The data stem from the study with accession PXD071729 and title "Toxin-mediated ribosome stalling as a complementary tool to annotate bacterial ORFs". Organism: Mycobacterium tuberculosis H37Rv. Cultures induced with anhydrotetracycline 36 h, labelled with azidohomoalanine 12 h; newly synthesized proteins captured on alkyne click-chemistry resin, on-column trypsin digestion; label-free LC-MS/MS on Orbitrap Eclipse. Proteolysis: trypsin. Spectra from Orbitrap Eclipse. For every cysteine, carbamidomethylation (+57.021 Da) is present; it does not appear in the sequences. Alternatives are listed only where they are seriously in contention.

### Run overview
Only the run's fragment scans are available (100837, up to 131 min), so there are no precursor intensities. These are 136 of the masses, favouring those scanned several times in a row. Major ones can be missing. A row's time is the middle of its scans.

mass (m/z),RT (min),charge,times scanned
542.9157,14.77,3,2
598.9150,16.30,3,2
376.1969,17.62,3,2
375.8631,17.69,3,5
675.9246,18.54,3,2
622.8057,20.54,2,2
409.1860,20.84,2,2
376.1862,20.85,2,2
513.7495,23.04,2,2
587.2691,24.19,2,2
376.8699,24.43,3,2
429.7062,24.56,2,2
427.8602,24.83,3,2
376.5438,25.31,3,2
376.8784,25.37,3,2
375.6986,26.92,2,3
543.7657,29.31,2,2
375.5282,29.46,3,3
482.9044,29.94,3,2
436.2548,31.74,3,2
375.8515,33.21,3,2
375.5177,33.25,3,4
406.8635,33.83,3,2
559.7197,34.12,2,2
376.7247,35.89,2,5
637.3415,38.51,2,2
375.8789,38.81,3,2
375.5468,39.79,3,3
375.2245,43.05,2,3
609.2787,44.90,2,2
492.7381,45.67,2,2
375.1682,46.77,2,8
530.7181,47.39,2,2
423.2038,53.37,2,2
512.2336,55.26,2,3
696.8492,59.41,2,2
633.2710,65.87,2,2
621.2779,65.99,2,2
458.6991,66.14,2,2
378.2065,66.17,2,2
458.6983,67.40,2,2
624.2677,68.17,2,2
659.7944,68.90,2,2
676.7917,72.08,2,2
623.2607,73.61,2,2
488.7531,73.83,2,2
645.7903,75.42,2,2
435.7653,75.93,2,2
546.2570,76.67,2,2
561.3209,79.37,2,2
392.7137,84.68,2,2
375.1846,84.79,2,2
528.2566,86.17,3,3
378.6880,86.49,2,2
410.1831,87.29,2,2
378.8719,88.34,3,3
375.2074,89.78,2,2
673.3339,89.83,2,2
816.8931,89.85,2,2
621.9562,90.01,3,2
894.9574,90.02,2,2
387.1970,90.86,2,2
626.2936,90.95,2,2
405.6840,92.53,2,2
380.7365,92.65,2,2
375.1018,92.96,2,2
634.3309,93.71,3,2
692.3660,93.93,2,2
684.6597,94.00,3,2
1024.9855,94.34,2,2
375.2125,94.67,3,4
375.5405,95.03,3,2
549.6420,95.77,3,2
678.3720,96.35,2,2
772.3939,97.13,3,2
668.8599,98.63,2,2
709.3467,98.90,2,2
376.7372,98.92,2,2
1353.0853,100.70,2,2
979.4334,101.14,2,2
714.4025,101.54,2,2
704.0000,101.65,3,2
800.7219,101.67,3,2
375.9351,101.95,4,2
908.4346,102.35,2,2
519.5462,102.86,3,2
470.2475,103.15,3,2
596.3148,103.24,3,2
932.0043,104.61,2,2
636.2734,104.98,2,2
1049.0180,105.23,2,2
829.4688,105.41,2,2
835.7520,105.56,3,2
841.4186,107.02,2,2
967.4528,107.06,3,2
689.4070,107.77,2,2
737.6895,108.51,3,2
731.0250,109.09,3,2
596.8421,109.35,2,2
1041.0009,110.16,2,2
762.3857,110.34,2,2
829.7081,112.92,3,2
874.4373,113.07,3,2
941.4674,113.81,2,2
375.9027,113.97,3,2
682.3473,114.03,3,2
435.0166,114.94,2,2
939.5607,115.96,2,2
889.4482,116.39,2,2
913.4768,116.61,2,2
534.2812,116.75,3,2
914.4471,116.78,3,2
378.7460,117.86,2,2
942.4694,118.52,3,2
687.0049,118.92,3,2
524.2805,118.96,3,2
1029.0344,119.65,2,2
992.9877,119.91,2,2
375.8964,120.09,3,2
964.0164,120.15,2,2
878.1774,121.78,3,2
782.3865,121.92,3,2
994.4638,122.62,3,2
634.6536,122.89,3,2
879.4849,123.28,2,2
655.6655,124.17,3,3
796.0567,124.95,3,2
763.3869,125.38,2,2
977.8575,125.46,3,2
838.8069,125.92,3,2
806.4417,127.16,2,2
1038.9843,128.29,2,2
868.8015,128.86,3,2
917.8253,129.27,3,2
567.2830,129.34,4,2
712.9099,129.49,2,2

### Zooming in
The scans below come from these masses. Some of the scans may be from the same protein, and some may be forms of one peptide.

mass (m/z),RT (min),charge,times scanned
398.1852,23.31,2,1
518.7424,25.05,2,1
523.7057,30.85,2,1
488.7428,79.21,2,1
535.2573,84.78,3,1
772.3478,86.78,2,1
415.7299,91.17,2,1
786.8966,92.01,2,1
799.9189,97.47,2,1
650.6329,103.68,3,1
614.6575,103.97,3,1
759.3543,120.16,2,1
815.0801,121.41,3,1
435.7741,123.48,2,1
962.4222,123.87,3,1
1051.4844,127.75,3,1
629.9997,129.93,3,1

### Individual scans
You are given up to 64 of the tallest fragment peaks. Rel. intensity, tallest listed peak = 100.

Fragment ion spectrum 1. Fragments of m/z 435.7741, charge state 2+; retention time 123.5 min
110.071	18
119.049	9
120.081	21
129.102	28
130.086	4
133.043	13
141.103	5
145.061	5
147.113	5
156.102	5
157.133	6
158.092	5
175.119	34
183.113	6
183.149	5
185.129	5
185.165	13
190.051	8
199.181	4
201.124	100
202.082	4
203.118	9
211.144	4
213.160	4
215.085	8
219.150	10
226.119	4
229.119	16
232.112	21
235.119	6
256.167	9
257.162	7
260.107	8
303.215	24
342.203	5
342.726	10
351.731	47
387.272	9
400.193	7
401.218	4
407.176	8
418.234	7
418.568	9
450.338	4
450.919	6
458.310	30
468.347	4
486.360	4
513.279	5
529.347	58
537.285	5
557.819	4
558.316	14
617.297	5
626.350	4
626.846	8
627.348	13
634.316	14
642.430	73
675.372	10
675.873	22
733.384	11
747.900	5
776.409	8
Interpreted peaks:
m/z 158.092: y1-NH3
m/z 175.119: y1
m/z 201.124: a2
m/z 229.119: b2
m/z 256.167: int(LAA)
m/z 257.162: y2-NH3
m/z 342.203: b3
m/z 387.272: y3
m/z 458.310: y4
m/z 529.347: y5
m/z 642.430: y6
Top hit: DILAALVR (confidence 99%)

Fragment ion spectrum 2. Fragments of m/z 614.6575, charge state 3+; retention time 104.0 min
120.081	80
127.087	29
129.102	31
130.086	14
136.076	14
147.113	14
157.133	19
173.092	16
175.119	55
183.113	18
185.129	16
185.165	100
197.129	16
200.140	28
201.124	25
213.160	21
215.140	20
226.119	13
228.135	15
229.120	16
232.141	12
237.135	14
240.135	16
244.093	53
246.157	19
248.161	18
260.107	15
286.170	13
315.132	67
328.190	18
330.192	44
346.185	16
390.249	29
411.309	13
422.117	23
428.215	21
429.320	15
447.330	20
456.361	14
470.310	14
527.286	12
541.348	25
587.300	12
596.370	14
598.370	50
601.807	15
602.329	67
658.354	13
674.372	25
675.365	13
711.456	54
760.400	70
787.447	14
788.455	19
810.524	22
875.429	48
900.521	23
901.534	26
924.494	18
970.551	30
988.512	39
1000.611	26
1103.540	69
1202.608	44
Interpreted peaks:
m/z 175.119: y1
m/z 185.165: a2
m/z 213.160: b2
m/z 315.132: int(DQA)
m/z 328.190: b3
m/z 390.249: y3
m/z 428.215: int(DQAL)
m/z 527.286: b5
m/z 601.807: y11^2
m/z 602.329: y5
m/z 658.354: y12^2
m/z 760.400: y7
m/z 875.429: y8
m/z 988.512: y9
m/z 1103.540: y10
m/z 1202.608: y11
Top hit: LVDQALVDLDGTPDKSR (confidence 99%)
Apparently also in the isolation window: ASVCVLGPLVGR, charge 2, m/z 614.35; its peaks: y2 232.141, y5 541.348, y6 598.370, y7 711.456, y8 810.524, y9 970.551

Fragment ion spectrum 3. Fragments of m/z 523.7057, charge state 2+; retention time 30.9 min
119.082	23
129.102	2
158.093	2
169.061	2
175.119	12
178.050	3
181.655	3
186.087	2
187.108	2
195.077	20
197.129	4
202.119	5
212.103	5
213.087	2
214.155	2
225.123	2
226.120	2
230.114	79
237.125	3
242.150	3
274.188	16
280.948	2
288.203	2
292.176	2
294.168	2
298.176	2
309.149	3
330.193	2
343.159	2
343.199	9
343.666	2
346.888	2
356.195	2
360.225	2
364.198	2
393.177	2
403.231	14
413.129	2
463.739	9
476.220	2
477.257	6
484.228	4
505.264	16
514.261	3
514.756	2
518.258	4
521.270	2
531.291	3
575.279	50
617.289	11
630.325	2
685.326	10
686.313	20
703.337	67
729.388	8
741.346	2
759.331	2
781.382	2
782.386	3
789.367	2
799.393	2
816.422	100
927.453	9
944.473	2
Interpreted peaks: none made
Top hit: not identified
Some peaks fit a peptide that may have been co-isolated: TQIQGDEVR, charge 2, m/z 523.27; its peaks: y1 175.119, b2 230.114, y2 274.188, b3 343.199, y3 403.231, y4 518.258, y5 575.279, y6 703.337, y7 816.422, y8 944.473

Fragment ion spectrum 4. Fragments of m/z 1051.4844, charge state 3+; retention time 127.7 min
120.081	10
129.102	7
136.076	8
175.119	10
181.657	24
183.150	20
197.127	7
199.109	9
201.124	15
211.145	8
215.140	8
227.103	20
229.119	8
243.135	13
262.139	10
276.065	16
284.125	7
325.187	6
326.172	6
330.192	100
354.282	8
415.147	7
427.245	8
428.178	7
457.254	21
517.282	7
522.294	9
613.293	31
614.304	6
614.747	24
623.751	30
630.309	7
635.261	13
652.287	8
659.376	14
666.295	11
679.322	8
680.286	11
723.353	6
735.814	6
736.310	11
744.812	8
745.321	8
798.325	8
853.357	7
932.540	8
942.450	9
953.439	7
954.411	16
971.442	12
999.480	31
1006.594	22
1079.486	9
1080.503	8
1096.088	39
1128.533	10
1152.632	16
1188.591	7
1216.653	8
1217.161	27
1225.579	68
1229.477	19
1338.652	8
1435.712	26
Interpreted peaks:
m/z 120.081: immonium F
m/z 129.102: y1-H2O
m/z 136.076: immonium Y
m/z 183.150: int(PL-CO)
m/z 199.109: int(EP-CO)
m/z 201.124: int(DI-CO)
m/z 211.145: int(PL)
m/z 215.140: int(IE-CO)
m/z 227.103: int(EP)
m/z 229.119: int(DI)
m/z 243.135: int(IE)
m/z 262.139: y2
m/z 276.065: int(CD)
m/z 284.125: int(PEG)
m/z 326.172: y5^2
m/z 428.178: b9-NH3^2
m/z 522.294: y4
m/z 613.293: y11^2
m/z 614.747: b12-H2O^2
m/z 623.751: b12^2
m/z 635.261: b7-NH3
m/z 652.287: b7
m/z 680.286: b13^2
m/z 735.814: b14-H2O^2
m/z 736.310: b14-NH3^2
m/z 744.812: b14^2
m/z 798.325: b8-NH3
m/z 942.450: y8
m/z 953.439: b10-H2O
m/z 954.411: b10-NH3
m/z 971.442: b10
m/z 999.480: y9
m/z 1128.533: y10
m/z 1225.579: y11
m/z 1229.477: b12-NH3
m/z 1338.652: y12
m/z 1435.712: y13
Top hit: QSGGHGQYGVCDIEVEPLPEGSGFEFLDK at M+1 (confidence 99%)

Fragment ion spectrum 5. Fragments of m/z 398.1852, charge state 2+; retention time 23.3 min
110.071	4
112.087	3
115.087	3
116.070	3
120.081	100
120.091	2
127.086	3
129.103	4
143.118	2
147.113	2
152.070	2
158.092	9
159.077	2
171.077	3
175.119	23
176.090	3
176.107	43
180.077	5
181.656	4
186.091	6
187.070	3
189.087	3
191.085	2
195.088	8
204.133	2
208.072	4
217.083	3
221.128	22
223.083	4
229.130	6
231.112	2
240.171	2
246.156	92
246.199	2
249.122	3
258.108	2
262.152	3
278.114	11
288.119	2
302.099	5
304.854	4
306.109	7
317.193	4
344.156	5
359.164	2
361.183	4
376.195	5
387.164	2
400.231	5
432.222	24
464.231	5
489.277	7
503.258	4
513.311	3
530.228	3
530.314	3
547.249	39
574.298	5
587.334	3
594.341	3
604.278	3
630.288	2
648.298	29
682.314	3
Interpreted peaks:
m/z 112.087: immonium R-NH3
m/z 120.081: immonium F
m/z 158.092: y1-NH3
m/z 159.077: int(DA-CO)
m/z 175.119: y1
m/z 187.070: int(DA)
m/z 189.087: int(TD-CO)
m/z 217.083: int(TD)
m/z 221.128: a2
m/z 229.130: y2-NH3
m/z 231.112: b2-H2O
m/z 246.156: y2
m/z 249.122: b2
m/z 258.108: int(ADA)
m/z 288.119: int(TDA)
m/z 302.099: int(DAD)
m/z 344.156: y3-NH3
m/z 361.183: y3
m/z 432.222: y4
m/z 530.228: y5-NH3
m/z 547.249: y5
m/z 630.288: y6-H2O
m/z 648.298: y6
Top hit: FTDADAR (confidence 99%)

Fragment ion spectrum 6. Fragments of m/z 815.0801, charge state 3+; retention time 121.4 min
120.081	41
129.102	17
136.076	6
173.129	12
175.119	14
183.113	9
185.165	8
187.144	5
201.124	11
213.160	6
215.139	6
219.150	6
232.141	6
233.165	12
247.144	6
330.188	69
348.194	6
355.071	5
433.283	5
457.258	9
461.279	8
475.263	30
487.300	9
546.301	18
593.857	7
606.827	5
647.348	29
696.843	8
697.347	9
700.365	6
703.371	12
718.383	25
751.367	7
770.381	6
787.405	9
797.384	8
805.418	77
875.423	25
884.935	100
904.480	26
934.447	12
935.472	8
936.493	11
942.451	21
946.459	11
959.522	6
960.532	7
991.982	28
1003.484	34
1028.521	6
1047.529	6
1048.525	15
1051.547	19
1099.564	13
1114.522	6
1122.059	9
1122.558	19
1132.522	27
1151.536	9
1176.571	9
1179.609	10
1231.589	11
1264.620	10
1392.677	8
Interpreted peaks:
m/z 120.081: immonium F
m/z 173.129: a2
m/z 175.119: y1
m/z 183.113: b2-H2O
m/z 185.165: int(IV-CO)
m/z 201.124: b2
m/z 213.160: int(IV)
m/z 219.150: int(FV-CO)
m/z 232.141: y2
m/z 247.144: int(FV)
m/z 348.194: b3
m/z 433.283: a4
m/z 461.279: b4
m/z 475.263: y5
m/z 546.301: y6
m/z 647.348: y7
m/z 718.383: y8
m/z 770.381: y15-H2O^2
m/z 787.405: y9-H2O
m/z 805.418: y9
m/z 884.935: y17^2
m/z 904.480: y10
m/z 942.451: y18^2
m/z 991.982: y19^2
m/z 1048.525: y20^2
m/z 1051.547: y11
m/z 1122.059: y21^2
m/z 1122.558: y21^2 13C
m/z 1151.536: b10
m/z 1179.609: y12
m/z 1264.620: b11
m/z 1392.677: b12
Top hit: VTFIVDPNNEIQFVSATAGSVGR and a sodium ion in place of a proton (+21.982 Da), position not fixed by the fragments (confidence 90%)

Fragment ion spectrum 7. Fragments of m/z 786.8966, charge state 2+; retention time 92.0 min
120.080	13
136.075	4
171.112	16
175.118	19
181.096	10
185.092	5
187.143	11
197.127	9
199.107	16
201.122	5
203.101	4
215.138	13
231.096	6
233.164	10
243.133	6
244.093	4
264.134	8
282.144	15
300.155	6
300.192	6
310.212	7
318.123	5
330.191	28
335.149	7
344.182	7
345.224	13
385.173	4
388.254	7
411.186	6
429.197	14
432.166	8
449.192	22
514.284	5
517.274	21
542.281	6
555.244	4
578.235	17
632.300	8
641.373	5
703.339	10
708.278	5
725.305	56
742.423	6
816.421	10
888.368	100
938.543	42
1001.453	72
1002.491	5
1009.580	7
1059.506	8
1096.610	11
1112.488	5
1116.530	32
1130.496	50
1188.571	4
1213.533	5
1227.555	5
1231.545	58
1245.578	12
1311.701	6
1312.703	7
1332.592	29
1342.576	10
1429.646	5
Interpreted peaks:
m/z 175.118: y1
m/z 187.143: a2
m/z 197.127: b2-H2O
m/z 215.138: b2
m/z 310.212: b3-H2O
m/z 345.224: y3
m/z 514.284: b5
m/z 517.274: y5
m/z 632.300: y6
m/z 703.339: y7
m/z 816.421: y8
m/z 1002.491: y10
m/z 1059.506: y11
m/z 1116.530: y12
m/z 1227.555: y13-H2O
m/z 1245.578: y13
Top hit: LTLEGGGELADGDAVR (confidence 99%)
Apparently also in the isolation window: GSPTTELYFENCR, charge 2, m/z 787.35; its peaks: y2 335.149, y3 449.192, y4 578.235, y5 725.305, y6 888.368, y7 1001.453, y8 1130.496, y9 1231.545, y10 1332.592, y11 1429.646

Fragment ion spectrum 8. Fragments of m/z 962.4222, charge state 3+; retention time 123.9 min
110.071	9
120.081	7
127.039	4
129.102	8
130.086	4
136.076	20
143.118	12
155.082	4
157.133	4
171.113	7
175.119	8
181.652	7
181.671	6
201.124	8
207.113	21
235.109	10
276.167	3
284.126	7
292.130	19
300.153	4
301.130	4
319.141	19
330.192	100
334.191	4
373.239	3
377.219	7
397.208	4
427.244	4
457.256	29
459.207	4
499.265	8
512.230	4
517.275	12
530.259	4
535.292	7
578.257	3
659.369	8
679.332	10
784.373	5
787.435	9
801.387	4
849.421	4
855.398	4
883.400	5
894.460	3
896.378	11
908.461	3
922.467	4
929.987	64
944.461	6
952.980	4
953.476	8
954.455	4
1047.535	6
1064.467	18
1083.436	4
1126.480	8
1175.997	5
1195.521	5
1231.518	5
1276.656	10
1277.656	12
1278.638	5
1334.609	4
Interpreted peaks: none made
Top hit: no reliable match

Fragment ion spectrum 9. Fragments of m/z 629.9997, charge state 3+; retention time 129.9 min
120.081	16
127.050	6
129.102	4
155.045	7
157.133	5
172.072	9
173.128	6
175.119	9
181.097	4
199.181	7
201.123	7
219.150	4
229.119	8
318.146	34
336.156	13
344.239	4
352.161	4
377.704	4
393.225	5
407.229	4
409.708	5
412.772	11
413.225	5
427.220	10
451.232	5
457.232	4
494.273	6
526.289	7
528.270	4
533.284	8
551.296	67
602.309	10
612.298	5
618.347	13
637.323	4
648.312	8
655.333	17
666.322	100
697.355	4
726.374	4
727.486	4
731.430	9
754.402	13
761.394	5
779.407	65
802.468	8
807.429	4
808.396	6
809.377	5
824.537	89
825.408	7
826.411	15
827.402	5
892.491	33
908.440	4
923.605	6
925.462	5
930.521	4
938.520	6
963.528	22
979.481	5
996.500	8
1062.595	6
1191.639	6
Interpreted peaks:
m/z 120.081: immonium F
m/z 155.045: b2-NH3
m/z 172.072: b2
m/z 173.128: int(TV-CO)
m/z 175.119: y1
m/z 201.123: int(TV)
m/z 229.119: int(VE)
m/z 352.161: b4-H2O
m/z 393.225: y3
m/z 427.220: int(PTVE)
m/z 451.232: b5-H2O
m/z 457.232: int(VEVE)
m/z 494.273: y4
m/z 526.289: int(PTVEV)
m/z 533.284: y5-H2O
m/z 551.296: y5
m/z 648.312: y6-H2O
m/z 655.333: int(PTVEVE)
m/z 666.322: y6
m/z 697.355: b7
m/z 761.394: y7-H2O
m/z 779.407: y7
m/z 809.377: b8-NH3
m/z 892.491: y8
m/z 908.440: b9-NH3
m/z 925.462: b9
m/z 963.528: y9
m/z 979.481: b10-NH3
m/z 996.500: b10
m/z 1062.595: y10
m/z 1191.639: y11
Top hit: GNPTVEVEVALIDGTFAR (confidence 99%)

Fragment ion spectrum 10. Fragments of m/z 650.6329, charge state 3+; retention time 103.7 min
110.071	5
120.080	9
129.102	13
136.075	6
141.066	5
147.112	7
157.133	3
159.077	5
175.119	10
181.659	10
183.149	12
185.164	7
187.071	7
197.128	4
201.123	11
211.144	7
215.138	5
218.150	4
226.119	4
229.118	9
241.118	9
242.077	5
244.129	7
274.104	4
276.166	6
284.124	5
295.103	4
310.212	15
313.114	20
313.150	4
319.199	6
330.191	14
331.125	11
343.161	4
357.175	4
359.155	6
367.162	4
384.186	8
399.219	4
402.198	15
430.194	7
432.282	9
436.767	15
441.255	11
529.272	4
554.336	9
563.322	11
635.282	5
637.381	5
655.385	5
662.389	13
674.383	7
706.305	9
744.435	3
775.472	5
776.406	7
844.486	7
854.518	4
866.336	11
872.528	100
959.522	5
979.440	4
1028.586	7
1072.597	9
Interpreted peaks:
m/z 175.119: y1
m/z 185.164: a2
m/z 399.219: b4
m/z 635.282: y4
m/z 706.305: y5
m/z 866.336: y6
m/z 979.440: y7
Top hit: VLDALQSDELCACNWR (confidence 90%)
Apparently also in the isolation window: ADSGVPIVMLTAK, charge 2, m/z 651.36; its peaks: y1 147.112, b2 187.071, y2 218.150, b3 274.104, y3 319.199, b4 331.125, b5 430.194, y4 432.282, y5 563.322, y6 662.389, y7 775.472, y8 872.528

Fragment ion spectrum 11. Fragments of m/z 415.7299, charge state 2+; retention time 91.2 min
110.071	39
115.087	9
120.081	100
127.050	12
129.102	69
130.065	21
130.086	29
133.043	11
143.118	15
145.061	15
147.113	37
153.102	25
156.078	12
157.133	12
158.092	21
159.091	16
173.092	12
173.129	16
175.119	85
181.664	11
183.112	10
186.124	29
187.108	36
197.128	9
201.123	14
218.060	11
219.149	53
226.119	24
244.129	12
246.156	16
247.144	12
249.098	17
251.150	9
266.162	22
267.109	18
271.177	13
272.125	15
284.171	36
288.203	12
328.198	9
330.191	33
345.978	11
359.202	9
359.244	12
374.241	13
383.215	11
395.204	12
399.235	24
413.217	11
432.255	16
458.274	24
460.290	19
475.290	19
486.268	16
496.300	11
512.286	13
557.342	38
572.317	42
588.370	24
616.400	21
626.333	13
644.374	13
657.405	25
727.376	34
Interpreted peaks:
m/z 158.092: y1-NH3
m/z 159.091: immonium W
m/z 175.119: y1
m/z 271.177: y2-NH3
m/z 288.203: y2
m/z 359.244: y3
m/z 460.290: y4
m/z 557.342: y5
m/z 644.374: y6
Top hit: WSPTALR (confidence 99%)

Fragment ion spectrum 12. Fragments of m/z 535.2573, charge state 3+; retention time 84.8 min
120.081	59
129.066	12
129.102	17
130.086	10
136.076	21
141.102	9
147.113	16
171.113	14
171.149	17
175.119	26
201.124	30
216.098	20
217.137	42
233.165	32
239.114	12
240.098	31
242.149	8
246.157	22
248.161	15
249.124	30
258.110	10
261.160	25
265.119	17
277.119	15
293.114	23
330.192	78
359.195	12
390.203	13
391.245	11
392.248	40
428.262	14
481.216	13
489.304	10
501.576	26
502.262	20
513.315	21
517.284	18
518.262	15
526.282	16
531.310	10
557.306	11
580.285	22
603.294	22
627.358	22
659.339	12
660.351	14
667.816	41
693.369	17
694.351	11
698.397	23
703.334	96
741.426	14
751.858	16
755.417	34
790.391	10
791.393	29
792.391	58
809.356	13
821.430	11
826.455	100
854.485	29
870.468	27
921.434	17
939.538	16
Interpreted peaks:
m/z 171.113: a2
m/z 175.119: y1
m/z 242.149: a3
m/z 246.157: y2
m/z 501.576: y13^3
m/z 502.262: y8^2
m/z 603.294: y10^2
m/z 667.816: y11^2
m/z 703.334: y12^2
m/z 751.858: y13^2
m/z 755.417: y6-H2O
Top hit: TPAESDTERIEEAR (confidence 99%)

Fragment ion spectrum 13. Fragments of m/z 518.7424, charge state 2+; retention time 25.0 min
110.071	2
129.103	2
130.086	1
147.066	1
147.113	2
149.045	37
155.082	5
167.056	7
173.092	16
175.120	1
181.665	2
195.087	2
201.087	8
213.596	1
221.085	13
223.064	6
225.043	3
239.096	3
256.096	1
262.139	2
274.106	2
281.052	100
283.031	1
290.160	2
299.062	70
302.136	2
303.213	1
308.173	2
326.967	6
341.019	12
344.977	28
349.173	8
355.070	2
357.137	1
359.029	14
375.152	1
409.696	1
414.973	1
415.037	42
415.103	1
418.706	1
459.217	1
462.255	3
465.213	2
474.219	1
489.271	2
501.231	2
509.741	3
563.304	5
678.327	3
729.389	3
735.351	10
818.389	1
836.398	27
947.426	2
Interpreted peaks:
m/z 129.103: y1-H2O
m/z 130.086: y1-NH3
m/z 147.113: y1
m/z 173.092: a2
m/z 201.087: b2
m/z 262.139: y2
m/z 274.106: int(TGD)
m/z 302.136: b3
m/z 349.173: y3
m/z 375.152: int(TGDT)
m/z 409.696: y8-H2O^2
m/z 418.706: y8^2
m/z 462.255: y4
m/z 474.219: y9-H2O^2
m/z 509.741: p-H2O^2
m/z 563.304: y5
m/z 678.327: y6
m/z 735.351: y7
m/z 818.389: y8-H2O
m/z 836.398: y8
m/z 947.426: y9-H2O
Top hit: AETGDTLSDK (confidence 99%)

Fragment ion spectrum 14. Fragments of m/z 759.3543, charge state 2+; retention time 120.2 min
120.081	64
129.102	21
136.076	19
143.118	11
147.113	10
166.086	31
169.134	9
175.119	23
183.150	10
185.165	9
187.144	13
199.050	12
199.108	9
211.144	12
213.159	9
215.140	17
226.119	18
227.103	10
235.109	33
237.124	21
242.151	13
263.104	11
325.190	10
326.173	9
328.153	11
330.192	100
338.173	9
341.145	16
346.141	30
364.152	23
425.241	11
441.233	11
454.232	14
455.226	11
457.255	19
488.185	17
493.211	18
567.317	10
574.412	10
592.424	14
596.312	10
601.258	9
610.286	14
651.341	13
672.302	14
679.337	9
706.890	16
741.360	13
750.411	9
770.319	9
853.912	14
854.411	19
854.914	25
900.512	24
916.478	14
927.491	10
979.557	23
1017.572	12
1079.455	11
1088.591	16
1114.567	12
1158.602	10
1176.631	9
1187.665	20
Interpreted peaks:
m/z 120.081: immonium F
m/z 166.086: y1
m/z 235.109: a2
m/z 237.124: y2
m/z 263.104: b2
m/z 328.153: int(PTE)
m/z 346.141: b3-H2O
m/z 364.152: b3
m/z 441.233: int(PTEI)
m/z 488.185: int(CPTE)
m/z 493.211: b4-H2O
m/z 610.286: b5
m/z 651.341: y6
m/z 770.319: b6
m/z 1079.455: b9-H2O
Top hit: DFTFVCPTEIAAF (confidence 99%)

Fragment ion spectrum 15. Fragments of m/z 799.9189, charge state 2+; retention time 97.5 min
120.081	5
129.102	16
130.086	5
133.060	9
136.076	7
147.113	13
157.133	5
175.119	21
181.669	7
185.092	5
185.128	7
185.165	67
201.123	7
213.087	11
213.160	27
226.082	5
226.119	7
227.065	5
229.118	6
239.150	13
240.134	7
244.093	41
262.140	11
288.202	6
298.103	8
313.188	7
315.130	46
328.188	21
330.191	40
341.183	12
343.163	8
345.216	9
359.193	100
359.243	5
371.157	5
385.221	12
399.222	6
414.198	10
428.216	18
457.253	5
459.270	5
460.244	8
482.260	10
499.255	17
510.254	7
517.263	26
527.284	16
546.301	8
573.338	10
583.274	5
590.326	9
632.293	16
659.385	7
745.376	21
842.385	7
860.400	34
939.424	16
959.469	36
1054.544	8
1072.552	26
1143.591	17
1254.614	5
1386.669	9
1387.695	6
Relative to scan 2, the neutral mass is about 243.13 Da lighter. Shared peaks include that scan's b2, b3 and b5. Moved by the same mass: that scan's y5 to 359.193 (y3 here), y7 to 517.263 (y5 here), y8 to 632.293 (y6 here), y9 to 745.376 (y7 here), y10 to 860.400 (y8 here).
Interpreted peaks:
m/z 129.102: y1-H2O
m/z 130.086: y1-NH3
m/z 147.113: y1
m/z 157.133: int(AL-CO)
m/z 185.092: int(PD-CO)
m/z 185.128: int(AL)
m/z 185.165: a2
m/z 201.123: int(DL-CO)
m/z 213.087: int(PD)
m/z 213.160: b2
m/z 229.118: int(DL)
m/z 244.093: int(DQ)
m/z 262.140: y2
m/z 313.188: int(QAL)
m/z 315.130: int(DQA)
m/z 328.188: b3
m/z 341.183: y3-H2O
m/z 343.163: int(VDQ)
m/z 359.193: y3
m/z 371.157: int(DGTP)
m/z 399.222: int(ALVD)
m/z 414.198: int(VDQA)
m/z 428.216: int(DQAL)
m/z 460.244: y4
m/z 499.255: y5-H2O
m/z 510.254: b5-NH3
m/z 517.263: y5
m/z 527.284: b5
m/z 632.293: y6
m/z 745.376: y7
m/z 842.385: y8-H2O
m/z 860.400: y8
m/z 959.469: y9
m/z 1054.544: y10-H2O
m/z 1072.552: y10
m/z 1143.591: y11
m/z 1254.614: y12-NH3
m/z 1386.669: y13
Top hit: LVDQALVDLDGTPDK (confidence 99%)

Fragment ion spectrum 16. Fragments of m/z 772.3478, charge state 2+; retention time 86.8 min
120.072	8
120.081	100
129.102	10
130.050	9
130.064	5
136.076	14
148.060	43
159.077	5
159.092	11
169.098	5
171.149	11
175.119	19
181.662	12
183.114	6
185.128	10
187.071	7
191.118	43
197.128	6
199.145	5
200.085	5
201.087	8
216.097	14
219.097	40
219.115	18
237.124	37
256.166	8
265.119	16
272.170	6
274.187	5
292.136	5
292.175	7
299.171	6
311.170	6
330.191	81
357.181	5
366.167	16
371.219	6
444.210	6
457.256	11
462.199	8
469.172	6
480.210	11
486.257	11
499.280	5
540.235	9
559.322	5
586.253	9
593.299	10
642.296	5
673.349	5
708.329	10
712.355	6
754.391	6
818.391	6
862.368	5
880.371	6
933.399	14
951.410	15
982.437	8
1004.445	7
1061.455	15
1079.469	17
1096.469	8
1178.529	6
Interpreted peaks:
m/z 120.081: immonium F
m/z 130.050: y1-H2O
m/z 136.076: immonium Y
m/z 148.060: y1
m/z 191.118: int(FA-CO)
m/z 201.087: y2-H2O
m/z 216.097: int(SQ)
m/z 219.097: y2
m/z 219.115: int(FA)
m/z 237.124: a2
m/z 265.119: b2
m/z 299.171: int(AAGV)
m/z 357.181: int(QID)
m/z 366.167: y3
m/z 444.210: int(SQID)
m/z 462.199: b4-H2O
m/z 480.210: b4
m/z 593.299: b5
m/z 708.329: b6
m/z 862.368: b8-H2O
m/z 880.371: b8
m/z 933.399: b9-H2O
m/z 951.410: b9
m/z 1004.445: b10-H2O
m/z 1061.455: b11-H2O
m/z 1079.469: b11
m/z 1178.529: b12
Top hit: TYSQIDDGAAGVFAE (confidence 99%)

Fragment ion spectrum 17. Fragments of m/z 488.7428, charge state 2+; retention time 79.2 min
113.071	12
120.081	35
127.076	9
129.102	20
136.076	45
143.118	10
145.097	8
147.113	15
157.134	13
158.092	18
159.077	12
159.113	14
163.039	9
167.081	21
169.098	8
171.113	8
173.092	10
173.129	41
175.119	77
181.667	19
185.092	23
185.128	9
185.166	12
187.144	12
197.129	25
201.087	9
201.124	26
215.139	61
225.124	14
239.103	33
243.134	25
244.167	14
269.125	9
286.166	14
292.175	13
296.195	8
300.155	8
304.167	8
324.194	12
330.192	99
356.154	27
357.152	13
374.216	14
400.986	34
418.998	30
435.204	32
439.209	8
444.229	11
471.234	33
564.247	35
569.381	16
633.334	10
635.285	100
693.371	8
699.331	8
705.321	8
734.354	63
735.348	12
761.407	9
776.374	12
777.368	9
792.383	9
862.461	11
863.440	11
Interpreted peaks:
m/z 158.092: y1-NH3
m/z 175.119: y1
m/z 215.139: a2
m/z 225.124: b2-H2O
m/z 243.134: b2
m/z 300.155: int(VAE)
m/z 324.194: b3-H2O
m/z 435.204: y3
m/z 564.247: y4
m/z 635.285: y5
m/z 734.354: y6
Top hit: ELVAEMER (confidence 99%)

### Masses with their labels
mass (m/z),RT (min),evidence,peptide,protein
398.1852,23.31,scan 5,FTDADAR,Rv0181c
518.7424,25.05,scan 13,AETGDTLSDK,Rv0120c (or a close relative)
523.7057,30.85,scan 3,not assigned,-
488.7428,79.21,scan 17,ELVAEMER,Possible transcriptional regulatory protein (Probably TetR-family) (O53310)
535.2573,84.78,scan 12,TPAESDTERIEEAR,Rv0120c (or a close relative)
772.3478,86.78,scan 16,TYSQIDDGAAGVFAE,PE35
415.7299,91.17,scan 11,WSPTALR,Possible transcriptional regulatory protein (Probably TetR-family) (O53310)
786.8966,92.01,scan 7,LTLEGGGELADGDAVR,Rv0181c
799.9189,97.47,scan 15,LVDQALVDLDGTPDK,eno
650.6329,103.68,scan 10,VLDALQSDELCACNWR,ahpC
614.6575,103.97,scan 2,LVDQALVDLDGTPDKSR,eno
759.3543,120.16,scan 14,DFTFVCPTEIAAF,ahpC
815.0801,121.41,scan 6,"VTFIVDPNNEIQFVSATAGSVGR plus a sodium ion in place of a proton (+21.982 Da), site not determined",ahpC
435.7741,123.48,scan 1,DILAALVR,Possible transcriptional regulatory protein (Probably TetR-family) (O53310)
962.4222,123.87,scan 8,not assigned,-
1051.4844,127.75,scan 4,QSGGHGQYGVCDIEVEPLPEGSGFEFLDK at M+1,Rv0120c (or a close relative)
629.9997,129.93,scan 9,GNPTVEVEVALIDGTFAR,eno

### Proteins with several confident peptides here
- Scans 1, 11 and 17: 3 peptides of Possible transcriptional regulatory protein (Probably TetR-family) (Rv3160c, O53310). These scans cover residues 8-14, 56-63 and 124-131 of its 213 residues.
- Scans 2, 9 and 15: 3 peptides of Enolase (eno, P9WNL1). These scans cover residues 17-34 and 88-104 of its 429 residues.
- Scans 4, 12 and 13: 3 peptides of Elongation factor G-like protein (Rv0120c, P9WNM9). These scans cover residues 203-216, 405-414 and 521-549 of its 714 residues. Each could also come from a close relative.
- Scans 5 and 7: 2 peptides of Putative quercetin 2,3-dioxygenase Rv0181c (Rv0181c, P9WI85). These scans cover residues 198-220 of its 244 residues.
- Scans 6, 10 and 14: 3 peptides of Alkyl hydroperoxide reductase C (ahpC, P9WQB7). These scans cover residues 56-68, 134-156 and 164-179 of its 195 residues.